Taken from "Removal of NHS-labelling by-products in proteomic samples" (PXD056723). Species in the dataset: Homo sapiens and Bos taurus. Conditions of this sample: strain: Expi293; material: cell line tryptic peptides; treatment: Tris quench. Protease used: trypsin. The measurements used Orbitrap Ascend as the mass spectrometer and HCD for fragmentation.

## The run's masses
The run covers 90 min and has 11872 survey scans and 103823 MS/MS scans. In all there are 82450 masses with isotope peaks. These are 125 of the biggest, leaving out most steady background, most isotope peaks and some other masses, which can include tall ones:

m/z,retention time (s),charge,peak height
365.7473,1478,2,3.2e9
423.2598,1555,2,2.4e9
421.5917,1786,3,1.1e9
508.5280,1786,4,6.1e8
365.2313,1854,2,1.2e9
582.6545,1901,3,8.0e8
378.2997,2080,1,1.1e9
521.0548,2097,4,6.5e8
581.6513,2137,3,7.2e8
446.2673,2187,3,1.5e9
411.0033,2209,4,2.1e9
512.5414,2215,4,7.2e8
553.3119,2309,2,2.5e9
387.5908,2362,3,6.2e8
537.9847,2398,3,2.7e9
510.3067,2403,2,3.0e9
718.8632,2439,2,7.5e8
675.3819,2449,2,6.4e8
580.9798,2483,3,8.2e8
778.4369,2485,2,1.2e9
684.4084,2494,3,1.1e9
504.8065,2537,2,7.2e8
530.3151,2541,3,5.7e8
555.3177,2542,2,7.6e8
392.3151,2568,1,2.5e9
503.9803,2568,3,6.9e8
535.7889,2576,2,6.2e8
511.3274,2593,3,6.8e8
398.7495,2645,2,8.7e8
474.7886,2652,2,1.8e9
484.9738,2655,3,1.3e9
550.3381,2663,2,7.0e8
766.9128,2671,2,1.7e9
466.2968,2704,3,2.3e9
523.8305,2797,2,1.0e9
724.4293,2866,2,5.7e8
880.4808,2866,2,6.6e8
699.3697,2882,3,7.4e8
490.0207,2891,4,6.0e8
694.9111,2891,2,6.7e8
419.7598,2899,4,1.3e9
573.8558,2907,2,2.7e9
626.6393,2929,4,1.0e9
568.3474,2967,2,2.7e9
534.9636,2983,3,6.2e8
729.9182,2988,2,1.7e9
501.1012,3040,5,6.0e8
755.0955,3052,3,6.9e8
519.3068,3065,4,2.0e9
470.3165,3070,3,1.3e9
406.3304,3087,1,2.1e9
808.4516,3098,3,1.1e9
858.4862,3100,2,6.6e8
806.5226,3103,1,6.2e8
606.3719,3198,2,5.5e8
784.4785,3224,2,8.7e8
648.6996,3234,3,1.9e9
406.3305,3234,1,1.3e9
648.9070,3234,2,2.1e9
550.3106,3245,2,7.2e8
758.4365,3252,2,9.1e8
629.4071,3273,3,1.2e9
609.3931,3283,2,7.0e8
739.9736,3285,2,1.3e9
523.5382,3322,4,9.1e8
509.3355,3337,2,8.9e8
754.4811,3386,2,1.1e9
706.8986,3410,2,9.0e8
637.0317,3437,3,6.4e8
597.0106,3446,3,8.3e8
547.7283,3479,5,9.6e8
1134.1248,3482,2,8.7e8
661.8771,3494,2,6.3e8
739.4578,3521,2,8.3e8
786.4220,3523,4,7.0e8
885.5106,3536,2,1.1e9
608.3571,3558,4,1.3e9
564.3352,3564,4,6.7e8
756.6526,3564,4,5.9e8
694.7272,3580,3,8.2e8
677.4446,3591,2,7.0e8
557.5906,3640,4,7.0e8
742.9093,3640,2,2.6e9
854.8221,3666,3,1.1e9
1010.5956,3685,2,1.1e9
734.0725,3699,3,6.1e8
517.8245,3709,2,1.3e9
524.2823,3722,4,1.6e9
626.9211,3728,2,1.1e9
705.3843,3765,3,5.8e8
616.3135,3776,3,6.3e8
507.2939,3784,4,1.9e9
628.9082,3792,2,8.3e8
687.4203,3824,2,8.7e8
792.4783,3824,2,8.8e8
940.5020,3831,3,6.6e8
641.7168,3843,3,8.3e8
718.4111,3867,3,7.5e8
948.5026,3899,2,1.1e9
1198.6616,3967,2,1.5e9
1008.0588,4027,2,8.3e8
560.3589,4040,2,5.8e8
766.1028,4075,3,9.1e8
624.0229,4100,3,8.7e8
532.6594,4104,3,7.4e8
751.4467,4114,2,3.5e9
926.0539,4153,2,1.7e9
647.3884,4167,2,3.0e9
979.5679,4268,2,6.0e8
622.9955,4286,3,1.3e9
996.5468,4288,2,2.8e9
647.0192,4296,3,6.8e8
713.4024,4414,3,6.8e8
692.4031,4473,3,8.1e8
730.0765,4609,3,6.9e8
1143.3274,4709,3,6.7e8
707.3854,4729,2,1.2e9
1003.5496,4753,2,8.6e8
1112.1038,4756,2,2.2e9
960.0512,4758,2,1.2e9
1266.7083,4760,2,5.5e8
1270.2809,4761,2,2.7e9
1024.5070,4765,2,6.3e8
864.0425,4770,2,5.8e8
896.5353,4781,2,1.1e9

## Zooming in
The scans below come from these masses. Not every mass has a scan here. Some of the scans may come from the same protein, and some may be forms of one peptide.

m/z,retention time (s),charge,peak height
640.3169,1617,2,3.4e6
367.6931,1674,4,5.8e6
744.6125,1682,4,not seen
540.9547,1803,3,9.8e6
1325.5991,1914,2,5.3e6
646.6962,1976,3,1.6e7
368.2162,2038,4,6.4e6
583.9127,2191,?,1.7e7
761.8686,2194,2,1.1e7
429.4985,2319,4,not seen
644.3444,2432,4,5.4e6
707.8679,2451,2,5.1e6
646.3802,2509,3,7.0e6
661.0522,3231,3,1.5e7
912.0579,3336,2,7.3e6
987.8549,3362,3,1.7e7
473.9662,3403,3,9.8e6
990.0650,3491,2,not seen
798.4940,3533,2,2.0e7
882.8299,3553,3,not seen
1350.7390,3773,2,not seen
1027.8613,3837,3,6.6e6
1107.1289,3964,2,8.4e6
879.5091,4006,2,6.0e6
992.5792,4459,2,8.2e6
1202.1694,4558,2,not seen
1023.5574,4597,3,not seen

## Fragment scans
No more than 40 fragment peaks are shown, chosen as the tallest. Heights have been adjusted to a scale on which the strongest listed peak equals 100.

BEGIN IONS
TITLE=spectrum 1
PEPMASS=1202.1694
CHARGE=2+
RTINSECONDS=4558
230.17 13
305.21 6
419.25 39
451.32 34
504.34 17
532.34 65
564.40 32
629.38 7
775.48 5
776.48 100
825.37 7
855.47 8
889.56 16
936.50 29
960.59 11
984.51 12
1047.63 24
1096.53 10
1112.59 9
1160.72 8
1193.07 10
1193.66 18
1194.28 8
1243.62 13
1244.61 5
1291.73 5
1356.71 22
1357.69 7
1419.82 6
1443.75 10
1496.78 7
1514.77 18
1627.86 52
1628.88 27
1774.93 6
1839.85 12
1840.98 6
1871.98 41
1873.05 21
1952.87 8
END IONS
Proposed sequence: [TMTpro]-NLPPEEQMISALPDIK[TMTpro]
Confidence: secure
Identified fragments: 451.32 = y1 +K[TMTpro]; 564.40 = y2 +I; 776.48 = y4 +PD; 889.56 = y5 +L; 960.59 = y6 +A; 1047.63 = y7 +S; 1160.72 = y8 +I; 1291.73 = y9 +M; 1419.82 = y10 +Q; 1774.93 = y13 +PEE; 1871.98 = y14 +P; 936.50 = y14++; 419.25 = b1 +[TMTpro]-N; 532.34 = b2 +L; 629.38 = b3 +P; 855.47 = b5 +PE; 984.51 = b6 +E; 1112.59 = b7 +Q; 1243.62 = b8 +M; 1356.71 = b9 +I; 1443.75 = b10 +S; 1514.77 = b11 +A; 1627.86 = b12 +L; 1496.78 = b11-H2O; 504.34 = a2; 1193.66 = precursor-NH3++; 305.21 = tag ion

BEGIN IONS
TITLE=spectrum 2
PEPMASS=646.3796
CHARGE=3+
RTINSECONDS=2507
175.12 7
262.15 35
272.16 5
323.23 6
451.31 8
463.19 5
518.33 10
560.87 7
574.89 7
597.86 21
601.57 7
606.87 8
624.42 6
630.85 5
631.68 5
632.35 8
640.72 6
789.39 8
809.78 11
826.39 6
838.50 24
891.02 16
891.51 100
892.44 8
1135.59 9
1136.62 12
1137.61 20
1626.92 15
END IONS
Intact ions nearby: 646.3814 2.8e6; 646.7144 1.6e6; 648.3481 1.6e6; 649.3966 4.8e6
Proposed sequence: [TMTpro]-GK[TMTpro]QLIVANAGDSR
Confidence: probable
Identified fragments: 175.12 = y1 +R; 262.15 = y2 +S; 789.39 = y8; 574.89 = b5++; 624.42 = b6++ +V; 838.50 = b11++

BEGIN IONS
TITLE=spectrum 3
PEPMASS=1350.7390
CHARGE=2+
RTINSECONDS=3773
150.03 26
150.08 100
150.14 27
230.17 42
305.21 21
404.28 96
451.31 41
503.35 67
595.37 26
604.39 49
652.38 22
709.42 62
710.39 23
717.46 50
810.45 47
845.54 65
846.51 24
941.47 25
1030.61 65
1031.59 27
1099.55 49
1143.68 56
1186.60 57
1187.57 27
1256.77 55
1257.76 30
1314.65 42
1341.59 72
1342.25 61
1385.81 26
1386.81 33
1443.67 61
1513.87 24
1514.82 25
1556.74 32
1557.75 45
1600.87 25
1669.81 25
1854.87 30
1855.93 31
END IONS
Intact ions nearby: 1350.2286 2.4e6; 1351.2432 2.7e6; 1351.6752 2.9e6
Proposed sequence: [TMTpro]-VVTLQGQIIEQSGTMTGGGSK[TMTpro] selected as M+1
Confidence: secure
Identified fragments: 451.31 = y1 +K[TMTpro]; 595.37 = y3 +GS; 652.38 = y4 +G; 709.42 = y5 +G; 810.45 = y6 +T; 1099.55 = y9 +GTM; 1186.60 = y10 +S; 1314.65 = y11 +Q; 1443.67 = y12 +E; 1556.74 = y13 +I; 404.28 = b1 +[TMTpro]-V; 503.35 = b2 +V; 604.39 = b3 +T; 717.46 = b4 +L; 845.54 = b5 +Q; 1030.61 = b7 +GQ; 1143.68 = b8 +I; 1256.77 = b9 +I; 1385.81 = b10 +E; 1513.87 = b11 +Q; 1600.87 = b12 +S; 1386.81 = b10 M+1; 1557.75 = y13 M+1

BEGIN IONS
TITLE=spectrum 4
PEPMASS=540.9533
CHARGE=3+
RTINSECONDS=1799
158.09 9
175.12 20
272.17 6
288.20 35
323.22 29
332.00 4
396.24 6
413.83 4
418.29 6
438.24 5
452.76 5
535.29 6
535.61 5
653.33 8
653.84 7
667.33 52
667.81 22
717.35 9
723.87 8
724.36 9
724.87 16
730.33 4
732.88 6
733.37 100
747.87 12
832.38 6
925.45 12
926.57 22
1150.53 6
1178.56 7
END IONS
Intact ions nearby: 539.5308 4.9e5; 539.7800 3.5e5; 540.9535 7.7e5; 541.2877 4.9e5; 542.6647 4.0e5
Proposed sequence: [TMTpro]-ISQRDENGELR
Confidence: favoured
Identified fragments: 175.12 = y1 +R; 288.20 = y2 +L; 717.35 = y6; 832.38 = y7 +D; 452.76 = b5++; 667.33 = b9++; 723.87 = b10++ +L; 158.09 = y1-NH3

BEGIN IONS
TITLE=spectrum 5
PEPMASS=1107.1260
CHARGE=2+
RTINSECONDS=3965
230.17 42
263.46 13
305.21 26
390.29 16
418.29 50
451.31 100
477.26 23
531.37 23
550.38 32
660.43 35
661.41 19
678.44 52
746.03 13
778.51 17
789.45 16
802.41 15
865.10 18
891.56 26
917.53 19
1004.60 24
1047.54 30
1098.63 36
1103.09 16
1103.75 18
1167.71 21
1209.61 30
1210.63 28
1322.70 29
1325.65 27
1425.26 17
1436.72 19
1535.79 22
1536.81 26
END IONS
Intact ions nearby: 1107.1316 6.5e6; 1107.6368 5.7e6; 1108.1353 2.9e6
Proposed sequence: [TMTpro]-LIEQEEYLNVQVK[TMTpro]
Confidence: secure
Identified fragments: 451.31 = y1 +K[TMTpro]; 550.38 = y2 +V; 678.44 = y3 +Q; 891.56 = y5 +NV; 1167.71 = y7 +YL; 418.29 = b1 +[TMTpro]-L; 531.37 = b2 +I; 660.43 = b3 +E; 917.53 = b5 +QE; 1209.61 = b7 +EY; 1322.70 = b8 +L; 1436.72 = b9 +N; 1535.79 = b10 +V; 661.41 = y3-NH3; 1536.81 = y10-NH3; 390.29 = a1; 1098.63 = precursor-NH3++

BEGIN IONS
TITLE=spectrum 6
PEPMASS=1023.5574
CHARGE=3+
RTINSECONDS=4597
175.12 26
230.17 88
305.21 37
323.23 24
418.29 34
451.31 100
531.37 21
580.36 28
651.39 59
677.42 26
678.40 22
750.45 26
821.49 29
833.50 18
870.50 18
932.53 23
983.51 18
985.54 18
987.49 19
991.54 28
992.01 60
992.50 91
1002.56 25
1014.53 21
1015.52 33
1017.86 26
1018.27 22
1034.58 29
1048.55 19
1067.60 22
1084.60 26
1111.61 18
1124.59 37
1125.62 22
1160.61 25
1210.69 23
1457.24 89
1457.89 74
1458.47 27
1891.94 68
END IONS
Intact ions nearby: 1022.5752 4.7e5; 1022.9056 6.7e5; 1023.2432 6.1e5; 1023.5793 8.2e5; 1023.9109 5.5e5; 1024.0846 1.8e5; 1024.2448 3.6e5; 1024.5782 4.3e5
Proposed sequence: [TMTpro]-LLEENVSAFK[TMTpro]TEYDAVAEK[TMTpro]
Confidence: secure
Identified fragments: 451.31 = y1 +K[TMTpro]; 580.36 = y2 +E; 651.39 = y3 +A; 750.45 = y4 +V; 821.49 = y5 +A; 418.29 = b1 +[TMTpro]-L; 531.37 = b2 +L; 1002.56 = b6; 870.50 = b10++; 985.54 = b12++ +TE; 1124.59 = b14++ +YD; 1017.86 = precursor-NH3+++

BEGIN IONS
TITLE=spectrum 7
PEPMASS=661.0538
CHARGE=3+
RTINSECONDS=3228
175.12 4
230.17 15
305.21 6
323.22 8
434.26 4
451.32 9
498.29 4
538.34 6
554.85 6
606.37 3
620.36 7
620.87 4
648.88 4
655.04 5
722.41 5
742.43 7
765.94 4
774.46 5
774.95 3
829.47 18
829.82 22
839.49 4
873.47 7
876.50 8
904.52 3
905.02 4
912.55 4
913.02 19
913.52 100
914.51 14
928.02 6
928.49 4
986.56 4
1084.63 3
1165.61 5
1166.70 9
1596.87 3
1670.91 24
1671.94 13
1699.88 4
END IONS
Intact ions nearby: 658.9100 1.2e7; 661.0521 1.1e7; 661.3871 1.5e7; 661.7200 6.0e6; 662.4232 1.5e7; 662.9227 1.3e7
Proposed sequence: [TMTpro]-EK[TMTpro]ELMGFSK[TMTpro]
Confidence: secure
Identified fragments: 451.32 = y1 +K[TMTpro]; 742.43 = y4 +GFS; 873.47 = y5 +M; 986.56 = y6 +L; 774.46 = y8++ +K[TMTpro]E; 434.26 = b1 +[TMTpro]-E; 554.85 = b4++ +K[TMTpro]EL; 620.36 = b5++ +M; 648.88 = b6++ +G; 722.41 = b7++ +F; 765.94 = b8++ +S; 305.21 = tag ion

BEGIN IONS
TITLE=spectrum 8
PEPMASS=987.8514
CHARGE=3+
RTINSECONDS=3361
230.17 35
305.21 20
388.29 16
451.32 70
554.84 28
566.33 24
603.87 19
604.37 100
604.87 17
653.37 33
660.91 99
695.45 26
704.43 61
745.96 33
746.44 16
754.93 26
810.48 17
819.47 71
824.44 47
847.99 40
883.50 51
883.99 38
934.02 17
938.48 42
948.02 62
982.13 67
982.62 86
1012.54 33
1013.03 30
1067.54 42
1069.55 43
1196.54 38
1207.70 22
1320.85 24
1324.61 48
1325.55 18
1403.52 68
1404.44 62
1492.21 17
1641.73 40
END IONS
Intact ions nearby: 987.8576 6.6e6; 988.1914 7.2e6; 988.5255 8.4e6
Proposed sequence: [TMTpro]-K[TMTpro]LEEVLSTEGAEENGNSDK[TMTpro]
Confidence: secure
Identified fragments: 451.32 = y1 +K[TMTpro]; 566.33 = y2 +D; 653.37 = y3 +S; 824.44 = y5 +GN; 938.48 = y6 +N; 1067.54 = y7 +E; 1196.54 = y8 +E; 1324.61 = y10 +GA; 1641.73 = y13 +STE; 554.84 = b4++; 604.37 = b5++ +V; 1320.85 = b6 +L; 660.91 = b6++; 704.43 = b7++ +S; 819.47 = b9++ +TE; 847.99 = b10++ +G; 883.50 = b11++ +A; 948.02 = b12++ +E; 1012.54 = b13++ +E; 1069.55 = b14++ +N; 745.96 = b8-H2O++; 746.44 = b8-NH3++; 810.48 = b9-H2O++; 305.21 = tag ion

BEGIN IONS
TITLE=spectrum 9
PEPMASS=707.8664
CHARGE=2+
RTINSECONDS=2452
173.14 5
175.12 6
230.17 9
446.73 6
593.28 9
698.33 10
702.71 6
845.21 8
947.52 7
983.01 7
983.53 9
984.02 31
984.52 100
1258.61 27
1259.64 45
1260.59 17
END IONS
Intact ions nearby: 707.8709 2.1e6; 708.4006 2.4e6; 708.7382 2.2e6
Proposed sequence: none found

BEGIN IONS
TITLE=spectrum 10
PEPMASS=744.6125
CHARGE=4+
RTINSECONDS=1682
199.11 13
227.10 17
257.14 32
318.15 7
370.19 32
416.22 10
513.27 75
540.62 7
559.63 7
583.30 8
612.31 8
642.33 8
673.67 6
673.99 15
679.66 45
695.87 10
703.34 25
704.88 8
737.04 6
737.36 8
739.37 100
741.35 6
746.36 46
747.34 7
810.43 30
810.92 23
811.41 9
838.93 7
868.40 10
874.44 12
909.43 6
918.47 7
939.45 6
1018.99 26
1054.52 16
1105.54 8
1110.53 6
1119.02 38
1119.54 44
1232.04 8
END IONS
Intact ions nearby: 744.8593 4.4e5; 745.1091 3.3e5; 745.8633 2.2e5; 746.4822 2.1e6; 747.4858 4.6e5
Proposed sequence: [TMTpro]-RREEGPPPPSPDGASSDAEPEPPSGR
Confidence: probable
Identified fragments: 416.22 = y4; 513.27 = y5 +P; 257.14 = y5++; 642.33 = y6 +E; 739.37 = y7 +P; 370.19 = y7++; 868.40 = y8 +E; 939.45 = y9 +A; 810.43 = b12++; 540.62 = b12+++; 838.93 = b13++ +G; 559.63 = b13+++; 874.44 = b14++ +A; 583.30 = b14+++; 612.31 = b15+++ +S; 1018.99 = b17++ +SD; 679.66 = b17+++; 1054.52 = b18++ +A; 703.34 = b18+++; 1119.02 = b19++ +E; 746.36 = b19+++; 695.87 = b10-NH3++; 1110.53 = b19-NH3++; 199.11 = internal EP-CO; 227.10 = internal EP

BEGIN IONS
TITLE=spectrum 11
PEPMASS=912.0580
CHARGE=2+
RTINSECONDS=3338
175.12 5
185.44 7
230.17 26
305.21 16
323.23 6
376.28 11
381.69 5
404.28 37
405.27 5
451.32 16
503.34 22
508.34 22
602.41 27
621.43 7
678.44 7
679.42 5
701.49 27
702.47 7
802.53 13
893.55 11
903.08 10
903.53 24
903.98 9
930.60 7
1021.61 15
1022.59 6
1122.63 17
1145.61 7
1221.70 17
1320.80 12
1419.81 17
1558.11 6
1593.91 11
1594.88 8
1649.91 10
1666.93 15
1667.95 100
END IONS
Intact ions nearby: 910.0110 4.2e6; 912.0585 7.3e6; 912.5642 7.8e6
Proposed sequence: [TMTpro]-VVVVTGANTGIGK[TMTpro]
Confidence: secure
Identified fragments: 451.32 = y1 +K[TMTpro]; 508.34 = y2 +G; 621.43 = y3 +I; 678.44 = y4 +G; 893.55 = y6 +NT; 1021.61 = y8 +GA; 1122.63 = y9 +T; 1221.70 = y10 +V; 1320.80 = y11 +V; 1419.81 = y12 +V; 404.28 = b1 +[TMTpro]-V; 503.34 = b2 +V; 602.41 = b3 +V; 701.49 = b4 +V; 802.53 = b5 +T; 930.60 = b7 +GA; 376.28 = a1; 903.08 = precursor-H2O++; 903.53 = precursor-NH3++; 305.21 = tag ion

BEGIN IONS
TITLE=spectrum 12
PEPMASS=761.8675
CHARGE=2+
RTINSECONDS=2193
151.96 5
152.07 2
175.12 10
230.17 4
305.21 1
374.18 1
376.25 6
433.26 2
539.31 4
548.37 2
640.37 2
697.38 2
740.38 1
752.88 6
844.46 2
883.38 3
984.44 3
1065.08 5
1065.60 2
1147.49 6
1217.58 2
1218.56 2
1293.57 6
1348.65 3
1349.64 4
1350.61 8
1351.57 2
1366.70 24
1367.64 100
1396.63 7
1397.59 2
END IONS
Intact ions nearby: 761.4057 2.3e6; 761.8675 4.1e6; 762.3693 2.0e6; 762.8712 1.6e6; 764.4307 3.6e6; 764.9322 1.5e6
Proposed sequence: [TMTpro]-AYTGFSSNSER
Confidence: secure
Identified fragments: 175.12 = y1 +R; 883.38 = y8; 984.44 = y9 +T; 1147.49 = y10 +Y; 376.25 = b1 +[TMTpro]-A; 539.31 = b2 +Y; 640.37 = b3 +T; 697.38 = b4 +G; 844.46 = b5 +F; 1348.65 = b10; 752.88 = precursor-H2O++; 305.21 = tag ion

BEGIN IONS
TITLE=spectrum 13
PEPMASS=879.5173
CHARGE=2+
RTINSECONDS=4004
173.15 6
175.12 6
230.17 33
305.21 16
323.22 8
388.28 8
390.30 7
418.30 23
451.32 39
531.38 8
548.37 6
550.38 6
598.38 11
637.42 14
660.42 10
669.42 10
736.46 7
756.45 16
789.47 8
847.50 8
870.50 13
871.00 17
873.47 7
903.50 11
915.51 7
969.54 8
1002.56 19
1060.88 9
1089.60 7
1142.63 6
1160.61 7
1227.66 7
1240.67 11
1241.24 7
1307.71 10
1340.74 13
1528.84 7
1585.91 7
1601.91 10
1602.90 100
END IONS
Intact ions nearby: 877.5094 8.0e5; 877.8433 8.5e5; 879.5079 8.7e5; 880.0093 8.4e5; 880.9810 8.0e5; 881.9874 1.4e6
Against scan 6, the neutral mass is about 1310.63 Da lighter. Recurring here: that scan's b1, b2, b6 and y1.
Proposed sequence: [TMTpro]-LLEENVSAFK[TMTpro]
Confidence: probable
Identified fragments: 451.32 = y1 +K[TMTpro]; 598.38 = y2 +F; 669.42 = y3 +A; 756.45 = y4 +S; 1227.66 = y8; 1340.74 = y9 +L; 418.30 = b1 +[TMTpro]-L; 531.38 = b2 +L; 660.42 = b3 +E; 789.47 = b4 +E; 903.50 = b5 +N; 1002.56 = b6 +V; 1089.60 = b7 +S; 1307.71 = b9 +AF; 1142.63 = b8-H2O; 390.30 = a1; 870.50 = precursor-H2O++; 871.00 = precursor-NH3++; 305.21 = tag ion

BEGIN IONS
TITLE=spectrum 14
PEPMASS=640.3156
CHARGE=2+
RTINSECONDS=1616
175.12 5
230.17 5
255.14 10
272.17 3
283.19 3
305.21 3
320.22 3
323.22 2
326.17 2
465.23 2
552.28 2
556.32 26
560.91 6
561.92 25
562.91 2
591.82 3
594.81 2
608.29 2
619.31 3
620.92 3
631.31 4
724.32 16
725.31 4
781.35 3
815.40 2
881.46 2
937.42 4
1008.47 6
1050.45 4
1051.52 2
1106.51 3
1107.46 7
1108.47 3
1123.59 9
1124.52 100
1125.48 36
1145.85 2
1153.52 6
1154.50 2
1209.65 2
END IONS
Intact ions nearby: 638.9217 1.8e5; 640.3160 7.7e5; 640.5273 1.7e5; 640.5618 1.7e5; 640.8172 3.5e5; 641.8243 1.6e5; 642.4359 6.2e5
Proposed sequence: [TMTpro]-C[Carbamidomethyl]SGDGVGAPR
Confidence: secure
Identified fragments: 175.12 = y1 +R; 272.17 = y2 +P; 556.32 = y6; 815.40 = y9 +SGD; 552.28 = b2 +[TMTpro]-C[Carbamidomethyl]S; 724.32 = b4 +GD; 781.35 = b5 +G; 937.42 = b7 +VG; 1008.47 = b8 +A; 255.14 = y2-NH3; 326.17 = y3-NH3; 631.31 = precursor-H2O++; 305.21 = tag ion

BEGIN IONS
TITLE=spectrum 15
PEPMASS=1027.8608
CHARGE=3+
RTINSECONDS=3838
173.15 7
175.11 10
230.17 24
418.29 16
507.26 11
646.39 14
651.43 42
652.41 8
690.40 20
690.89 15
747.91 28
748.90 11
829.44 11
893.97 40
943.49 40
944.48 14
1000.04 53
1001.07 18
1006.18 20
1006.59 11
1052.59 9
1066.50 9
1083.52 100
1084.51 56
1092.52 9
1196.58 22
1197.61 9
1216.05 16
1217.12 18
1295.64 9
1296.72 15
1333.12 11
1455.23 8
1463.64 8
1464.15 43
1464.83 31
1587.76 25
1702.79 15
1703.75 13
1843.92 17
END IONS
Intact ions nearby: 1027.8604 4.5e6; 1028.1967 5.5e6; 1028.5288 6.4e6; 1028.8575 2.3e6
Proposed sequence: [TMTpro]-IIDK[TMTpro]EGDDYEVIPNSNFYVSR
Confidence: probable
Identified fragments: 175.11 = y1 +R; 1083.52 = y9; 1196.58 = y10 +I; 1295.64 = y11 +V; 1587.76 = y13 +YE; 1702.79 = y14 +D; 418.29 = b1 +[TMTpro]-I; 646.39 = b3 +ID; 690.40 = b7++; 747.91 = b8++ +D; 829.44 = b9++ +Y; 893.97 = b10++ +E; 943.49 = b11++ +V; 1000.04 = b12++ +I; 507.26 = y4-NH3; 1066.50 = y9-NH3; 1197.61 = b16-NH3++

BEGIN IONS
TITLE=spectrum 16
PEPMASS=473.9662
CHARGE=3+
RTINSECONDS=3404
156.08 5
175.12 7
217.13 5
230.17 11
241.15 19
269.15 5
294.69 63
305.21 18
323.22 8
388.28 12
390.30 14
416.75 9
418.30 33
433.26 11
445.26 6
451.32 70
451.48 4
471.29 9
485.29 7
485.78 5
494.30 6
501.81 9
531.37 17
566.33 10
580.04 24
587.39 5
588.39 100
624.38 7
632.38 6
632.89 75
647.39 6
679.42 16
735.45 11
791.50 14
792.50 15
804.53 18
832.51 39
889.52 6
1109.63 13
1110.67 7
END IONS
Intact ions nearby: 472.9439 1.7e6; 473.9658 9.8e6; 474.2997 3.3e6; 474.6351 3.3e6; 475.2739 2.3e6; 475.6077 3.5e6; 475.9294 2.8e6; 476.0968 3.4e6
Proposed sequence: [TMTpro]-ILGPFHK[TMTpro]
Confidence: secure
Identified fragments: 451.32 = y1 +K[TMTpro]; 588.39 = y2 +H; 294.69 = y2++; 735.45 = y3 +F; 416.75 = y4++ +P; 889.52 = y5 +G; 445.26 = y5++; 501.81 = y6++ +L; 418.30 = b1 +[TMTpro]-I; 531.37 = b2 +L; 832.51 = b5 +GPF; 485.29 = b6++ +H; 390.30 = a1; 804.53 = a5; 305.21 = tag ion

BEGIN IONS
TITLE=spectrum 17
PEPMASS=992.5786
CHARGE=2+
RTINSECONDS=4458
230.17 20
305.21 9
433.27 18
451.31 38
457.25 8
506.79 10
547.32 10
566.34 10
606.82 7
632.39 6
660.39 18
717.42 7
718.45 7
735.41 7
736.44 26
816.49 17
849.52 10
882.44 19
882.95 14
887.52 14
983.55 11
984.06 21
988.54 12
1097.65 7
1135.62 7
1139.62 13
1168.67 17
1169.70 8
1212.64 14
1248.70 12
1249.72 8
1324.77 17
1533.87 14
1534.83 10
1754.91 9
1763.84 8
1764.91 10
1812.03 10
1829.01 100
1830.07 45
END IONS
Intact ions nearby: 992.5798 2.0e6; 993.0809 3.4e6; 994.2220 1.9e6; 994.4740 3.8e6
Proposed sequence: [TMTpro]-QNIGVATFIGLDK[TMTpro]
Confidence: secure
Identified fragments: 451.31 = y1 +K[TMTpro]; 566.34 = y2 +D; 736.44 = y4 +GL; 849.52 = y5 +I; 1097.65 = y7 +TF; 1168.67 = y8 +A; 1324.77 = y10 +GV; 433.27 = b1 +[TMTpro]-Q; 547.32 = b2 +N; 660.39 = b3 +I; 717.42 = b4 +G; 816.49 = b5 +V; 887.52 = b6 +A; 1135.62 = b8 +TF; 1248.70 = b9 +I; 1533.87 = b12 +GLD; 718.45 = y4-H2O; 1249.72 = y9-H2O; 1534.83 = y12-NH3; 632.39 = a3; 984.06 = precursor-NH3++; 305.21 = tag ion

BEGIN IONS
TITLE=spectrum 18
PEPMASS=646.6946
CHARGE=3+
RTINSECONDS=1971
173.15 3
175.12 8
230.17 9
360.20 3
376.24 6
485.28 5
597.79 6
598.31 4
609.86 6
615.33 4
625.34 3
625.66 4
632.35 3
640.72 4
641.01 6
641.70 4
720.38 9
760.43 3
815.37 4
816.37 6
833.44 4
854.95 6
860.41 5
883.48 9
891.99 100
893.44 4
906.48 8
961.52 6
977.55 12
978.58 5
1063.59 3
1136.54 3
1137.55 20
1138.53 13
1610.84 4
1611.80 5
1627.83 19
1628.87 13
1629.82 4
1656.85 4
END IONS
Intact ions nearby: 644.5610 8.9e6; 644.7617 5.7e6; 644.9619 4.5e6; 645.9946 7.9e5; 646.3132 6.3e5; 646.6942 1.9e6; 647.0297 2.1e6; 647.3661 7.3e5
Proposed sequence: [TMTpro]-NTAELQPESGK[TMTpro]R
Confidence: probable
Identified fragments: 175.12 = y1 +R; 376.24 = y4++ +SGK[TMTpro]; 977.55 = y6 +PE; 609.86 = y8++ +LQ; 760.43 = y11++ +TAE; 720.38 = b4; 961.52 = b6 +LQ

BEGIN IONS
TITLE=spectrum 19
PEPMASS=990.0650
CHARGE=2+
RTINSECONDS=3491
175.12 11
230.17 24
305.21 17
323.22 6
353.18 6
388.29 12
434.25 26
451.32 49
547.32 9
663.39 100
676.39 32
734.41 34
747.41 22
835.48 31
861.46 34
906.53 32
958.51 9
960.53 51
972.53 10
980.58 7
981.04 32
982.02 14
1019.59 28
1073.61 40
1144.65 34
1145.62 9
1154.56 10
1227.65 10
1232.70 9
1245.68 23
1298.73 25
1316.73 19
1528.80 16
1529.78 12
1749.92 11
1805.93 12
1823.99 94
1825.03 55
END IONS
Proposed sequence: [TMTpro]-ELEANVLATAPDK[TMTpro]
Confidence: secure
Identified fragments: 451.32 = y1 +K[TMTpro]; 663.39 = y3 +PD; 835.48 = y5 +TA; 906.53 = y6 +A; 1019.59 = y7 +L; 1232.70 = y9 +NV; 434.25 = b1 +[TMTpro]-E; 676.39 = b3 +LE; 747.41 = b4 +A; 861.46 = b5 +N; 960.53 = b6 +V; 1073.61 = b7 +L; 1144.65 = b8 +A; 1245.68 = b9 +T; 1316.73 = b10 +A; 1528.80 = b12 +PD; 1298.73 = b10-H2O; 981.04 = precursor-H2O++; 305.21 = tag ion

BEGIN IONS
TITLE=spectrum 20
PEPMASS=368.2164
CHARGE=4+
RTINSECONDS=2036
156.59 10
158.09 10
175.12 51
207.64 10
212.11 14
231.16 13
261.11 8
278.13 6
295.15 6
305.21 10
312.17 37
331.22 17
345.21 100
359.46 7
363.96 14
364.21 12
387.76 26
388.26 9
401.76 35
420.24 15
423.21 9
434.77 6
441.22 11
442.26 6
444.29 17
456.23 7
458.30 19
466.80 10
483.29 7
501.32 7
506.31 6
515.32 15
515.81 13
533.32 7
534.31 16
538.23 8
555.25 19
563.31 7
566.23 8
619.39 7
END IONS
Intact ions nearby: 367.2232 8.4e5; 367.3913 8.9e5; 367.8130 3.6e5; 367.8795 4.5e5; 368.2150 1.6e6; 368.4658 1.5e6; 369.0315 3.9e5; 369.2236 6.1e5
Proposed sequence: [TMTpro]-RVEILNEHR
Confidence: secure
Identified fragments: 175.12 = y1 +R; 312.17 = y2 +H; 156.59 = y2++; 441.22 = y3 +E; 555.25 = y4 +N; 278.13 = y4++; 231.16 = b1++ +[TMTpro]-R; 345.21 = b3++ +VE; 401.76 = b4++ +I; 458.30 = b5++ +L; 515.32 = b6++ +N; 158.09 = y1-NH3; 295.15 = y2-NH3; 423.21 = y3-H2O; 212.11 = y3-H2O++; 538.23 = y4-NH3; 506.31 = b6-H2O++; 363.96 = precursor-NH3++++; 305.21 = tag ion; 364.21 = precursor-NH3++++ M+1

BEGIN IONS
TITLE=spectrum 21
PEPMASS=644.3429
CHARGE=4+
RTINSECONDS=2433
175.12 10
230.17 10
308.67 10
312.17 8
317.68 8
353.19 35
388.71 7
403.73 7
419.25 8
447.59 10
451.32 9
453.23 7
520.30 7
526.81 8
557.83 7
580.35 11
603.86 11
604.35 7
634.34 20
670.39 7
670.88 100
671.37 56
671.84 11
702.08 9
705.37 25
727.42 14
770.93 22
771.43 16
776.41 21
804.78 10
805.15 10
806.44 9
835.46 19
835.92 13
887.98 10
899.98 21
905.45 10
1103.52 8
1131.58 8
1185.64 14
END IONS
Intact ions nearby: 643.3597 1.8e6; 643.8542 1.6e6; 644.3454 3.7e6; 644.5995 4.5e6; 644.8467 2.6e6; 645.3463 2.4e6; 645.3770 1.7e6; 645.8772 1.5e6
Proposed sequence: [TMTpro]-NTNAAEESLPEIQK[TMTpro]EHR
Confidence: secure
Identified fragments: 175.12 = y1 +R; 312.17 = y2 +H; 557.83 = y6++; 670.88 = y8++ +PE; 447.59 = y8+++; 727.42 = y9++ +L; 770.93 = y10++ +S; 835.46 = y11++ +E; 899.98 = y12++ +E; 419.25 = b1 +[TMTpro]-N; 520.30 = b2 +T; 634.34 = b3 +N; 705.37 = b4 +A; 776.41 = b5 +A; 905.45 = b6 +E; 1103.52 = b8-H2O

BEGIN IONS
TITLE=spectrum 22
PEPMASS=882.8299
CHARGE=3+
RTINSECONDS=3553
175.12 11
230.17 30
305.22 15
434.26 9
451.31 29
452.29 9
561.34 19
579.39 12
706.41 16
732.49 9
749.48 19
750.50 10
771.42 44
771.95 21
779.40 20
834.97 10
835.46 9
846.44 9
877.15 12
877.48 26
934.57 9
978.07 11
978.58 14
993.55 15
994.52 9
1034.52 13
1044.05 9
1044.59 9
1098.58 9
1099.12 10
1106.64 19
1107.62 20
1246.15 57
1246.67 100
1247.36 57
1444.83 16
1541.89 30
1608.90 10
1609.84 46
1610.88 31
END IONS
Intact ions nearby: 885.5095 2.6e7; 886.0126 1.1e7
Proposed sequence: [TMTpro]-EVMDSLK[TMTpro]QETQGLQK[TMTpro]
Confidence: secure
Identified fragments: 579.39 = y2 +QK[TMTpro]; 749.48 = y4 +GL; 978.58 = y6 +TQ; 1107.62 = y7 +E; 934.57 = y11++; 434.26 = b1 +[TMTpro]-E; 779.40 = b4 +VMD; 706.41 = b7++ +SLK[TMTpro]; 834.97 = b9++ +QE; 1098.58 = b14++; 877.15 = precursor-NH3+++; 305.22 = tag ion; 877.48 = precursor-NH3+++ M+1

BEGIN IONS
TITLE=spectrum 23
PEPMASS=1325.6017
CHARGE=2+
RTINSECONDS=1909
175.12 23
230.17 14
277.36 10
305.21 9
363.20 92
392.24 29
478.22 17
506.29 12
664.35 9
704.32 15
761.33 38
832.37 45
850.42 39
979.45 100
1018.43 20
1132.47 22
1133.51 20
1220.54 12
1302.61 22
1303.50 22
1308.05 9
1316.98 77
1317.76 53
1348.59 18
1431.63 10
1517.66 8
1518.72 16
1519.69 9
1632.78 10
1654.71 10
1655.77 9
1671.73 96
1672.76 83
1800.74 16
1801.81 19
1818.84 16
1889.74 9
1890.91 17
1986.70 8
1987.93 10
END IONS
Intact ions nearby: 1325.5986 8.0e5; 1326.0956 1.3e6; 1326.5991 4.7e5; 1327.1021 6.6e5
Proposed sequence: [TMTpro]-SGGGTGEEPGSQGLNGEAGPEDSTR
Confidence: secure
Identified fragments: 175.12 = y1 +R; 363.20 = y3 +ST; 478.22 = y4 +D; 704.32 = y6 +PE; 761.33 = y7 +G; 832.37 = y8 +A; 1018.43 = y10 +GE; 1132.47 = y11 +N; 1302.61 = y13 +GL; 1517.66 = y15 +SQ; 1671.73 = y17 +PG; 392.24 = b1 +[TMTpro]-S; 506.29 = b3 +GG; 664.35 = b5 +GT; 850.42 = b7 +GE; 979.45 = b8 +E; 1133.51 = b10 +PG; 1220.54 = b11 +S; 1348.59 = b12 +Q; 1518.72 = b14 +GL; 1632.78 = b15 +N; 1818.84 = b17 +GE; 1654.71 = y17-NH3; 1672.76 = b16-NH3; 1801.81 = b17-NH3; 305.21 = tag ion

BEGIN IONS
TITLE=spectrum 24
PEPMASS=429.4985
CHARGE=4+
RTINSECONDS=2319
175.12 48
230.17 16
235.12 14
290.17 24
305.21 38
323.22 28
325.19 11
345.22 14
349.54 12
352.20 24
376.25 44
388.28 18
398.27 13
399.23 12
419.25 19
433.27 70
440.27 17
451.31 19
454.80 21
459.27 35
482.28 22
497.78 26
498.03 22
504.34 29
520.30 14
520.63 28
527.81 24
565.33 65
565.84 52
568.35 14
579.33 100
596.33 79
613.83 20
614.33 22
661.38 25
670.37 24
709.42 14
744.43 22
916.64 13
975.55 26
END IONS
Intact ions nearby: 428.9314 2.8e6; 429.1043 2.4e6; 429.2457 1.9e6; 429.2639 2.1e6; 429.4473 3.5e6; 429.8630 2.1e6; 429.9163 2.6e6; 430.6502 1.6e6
Proposed sequence: [TMTpro]-AIGDHFYK[TMTpro]R
Confidence: favoured
Identified fragments: 175.12 = y1 +R; 459.27 = y4++ +FYK[TMTpro]; 527.81 = y5++ +H; 613.83 = y7++ +GD; 670.37 = y8++ +I; 376.25 = b1 +[TMTpro]-A; 661.38 = b4 +IGD; 305.21 = tag ion

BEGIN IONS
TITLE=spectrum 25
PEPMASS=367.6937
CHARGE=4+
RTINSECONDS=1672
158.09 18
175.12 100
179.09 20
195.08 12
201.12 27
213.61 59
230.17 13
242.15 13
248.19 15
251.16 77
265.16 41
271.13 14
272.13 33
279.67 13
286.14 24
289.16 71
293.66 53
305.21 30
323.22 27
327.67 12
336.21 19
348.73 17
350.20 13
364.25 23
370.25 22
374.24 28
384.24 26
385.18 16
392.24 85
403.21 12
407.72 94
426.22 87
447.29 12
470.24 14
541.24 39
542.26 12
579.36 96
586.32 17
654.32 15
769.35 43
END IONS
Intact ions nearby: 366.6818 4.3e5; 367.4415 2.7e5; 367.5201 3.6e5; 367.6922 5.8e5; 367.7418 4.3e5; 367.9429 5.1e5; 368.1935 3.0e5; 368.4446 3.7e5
Proposed sequence: [TMTpro]-SHGIDLDHNR
Confidence: secure
Identified fragments: 175.12 = y1 +R; 289.16 = y2 +N; 426.22 = y3 +H; 213.61 = y3++; 541.24 = y4 +D; 271.13 = y4++; 654.32 = y5 +L; 327.67 = y5++; 769.35 = y6 +D; 385.18 = y6++; 470.24 = y8++ +GI; 392.24 = b1 +[TMTpro]-S; 265.16 = b2++ +H; 586.32 = b3 +G; 293.66 = b3++; 350.20 = b4++ +I; 407.72 = b5++ +D; 158.09 = y1-NH3; 272.13 = y2-NH3; 364.25 = a1; 195.08 = internal HG; 305.21 = tag ion

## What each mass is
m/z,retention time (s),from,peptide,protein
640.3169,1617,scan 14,[TMTpro]-C[Carbamidomethyl]SGDGVGAPR,PPM1G
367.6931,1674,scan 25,[TMTpro]-SHGIDLDHNR,SMC4
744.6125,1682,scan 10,[TMTpro]-RREEGPPPPSPDGASSDAEPEPPSGR,SMC4
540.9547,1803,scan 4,[TMTpro]-ISQRDENGELR (uncertain),"PPM1G, if the peptide is right"
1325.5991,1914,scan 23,[TMTpro]-SGGGTGEEPGSQGLNGEAGPEDSTR,PPM1G
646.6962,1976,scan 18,[TMTpro]-NTAELQPESGK[TMTpro]R,PPM1G
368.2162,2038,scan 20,[TMTpro]-RVEILNEHR,SMC4
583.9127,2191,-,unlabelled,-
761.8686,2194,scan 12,[TMTpro]-AYTGFSSNSER,PPM1G
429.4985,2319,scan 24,[TMTpro]-AIGDHFYK[TMTpro]R (uncertain),"PPM1G, if the peptide is right"
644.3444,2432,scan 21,[TMTpro]-NTNAAEESLPEIQK[TMTpro]EHR,SMC4
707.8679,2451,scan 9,unlabelled,-
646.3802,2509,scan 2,[TMTpro]-GK[TMTpro]QLIVANAGDSR,PPM1G
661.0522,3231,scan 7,[TMTpro]-EK[TMTpro]ELMGFSK[TMTpro],SMC4
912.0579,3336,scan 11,[TMTpro]-VVVVTGANTGIGK[TMTpro],RDH11
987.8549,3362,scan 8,[TMTpro]-K[TMTpro]LEEVLSTEGAEENGNSDK[TMTpro],PPM1G
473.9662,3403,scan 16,[TMTpro]-ILGPFHK[TMTpro],SMC4
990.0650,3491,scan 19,[TMTpro]-ELEANVLATAPDK[TMTpro],SMC4
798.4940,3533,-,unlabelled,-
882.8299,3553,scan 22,[TMTpro]-EVMDSLK[TMTpro]QETQGLQK[TMTpro],SMC4
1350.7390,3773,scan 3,[TMTpro]-VVTLQGQIIEQSGTMTGGGSK[TMTpro] selected as M+1,SMC4
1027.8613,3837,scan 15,[TMTpro]-IIDK[TMTpro]EGDDYEVIPNSNFYVSR,SMC4
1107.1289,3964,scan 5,[TMTpro]-LIEQEEYLNVQVK[TMTpro],SMC4
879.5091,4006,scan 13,[TMTpro]-LLEENVSAFK[TMTpro],SMC4
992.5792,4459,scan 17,[TMTpro]-QNIGVATFIGLDK[TMTpro],SMC4
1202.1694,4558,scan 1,[TMTpro]-NLPPEEQMISALPDIK[TMTpro],PPM1G
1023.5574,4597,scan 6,[TMTpro]-LLEENVSAFK[TMTpro]TEYDAVAEK[TMTpro],SMC4

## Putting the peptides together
- Scans 1, 2, 8, 12, 14, 18 and 23: 7 peptides of Protein phosphatase 1G (PPM1G, O15355). These scans cover residues 13-22, 173-197, 210-220, 338-350, 410-425 and 509-539 of its 546 residues. Scans 4 and 24 may belong here too.
- Scans 3, 5, 6, 7, 10, 13, 15, 16, 17, 19, 20, 21, 22 and 25: 14 peptides of Structural maintenance of chromosomes protein 4 (SMC4, Q9NTJ3). These scans cover residues 13-38, 100-106, 167-187, 215-224, 273-281, 462-476, 482-490, 661-673, 737-757, 828-853, 858-876 and 975-991 of its 1288 residues.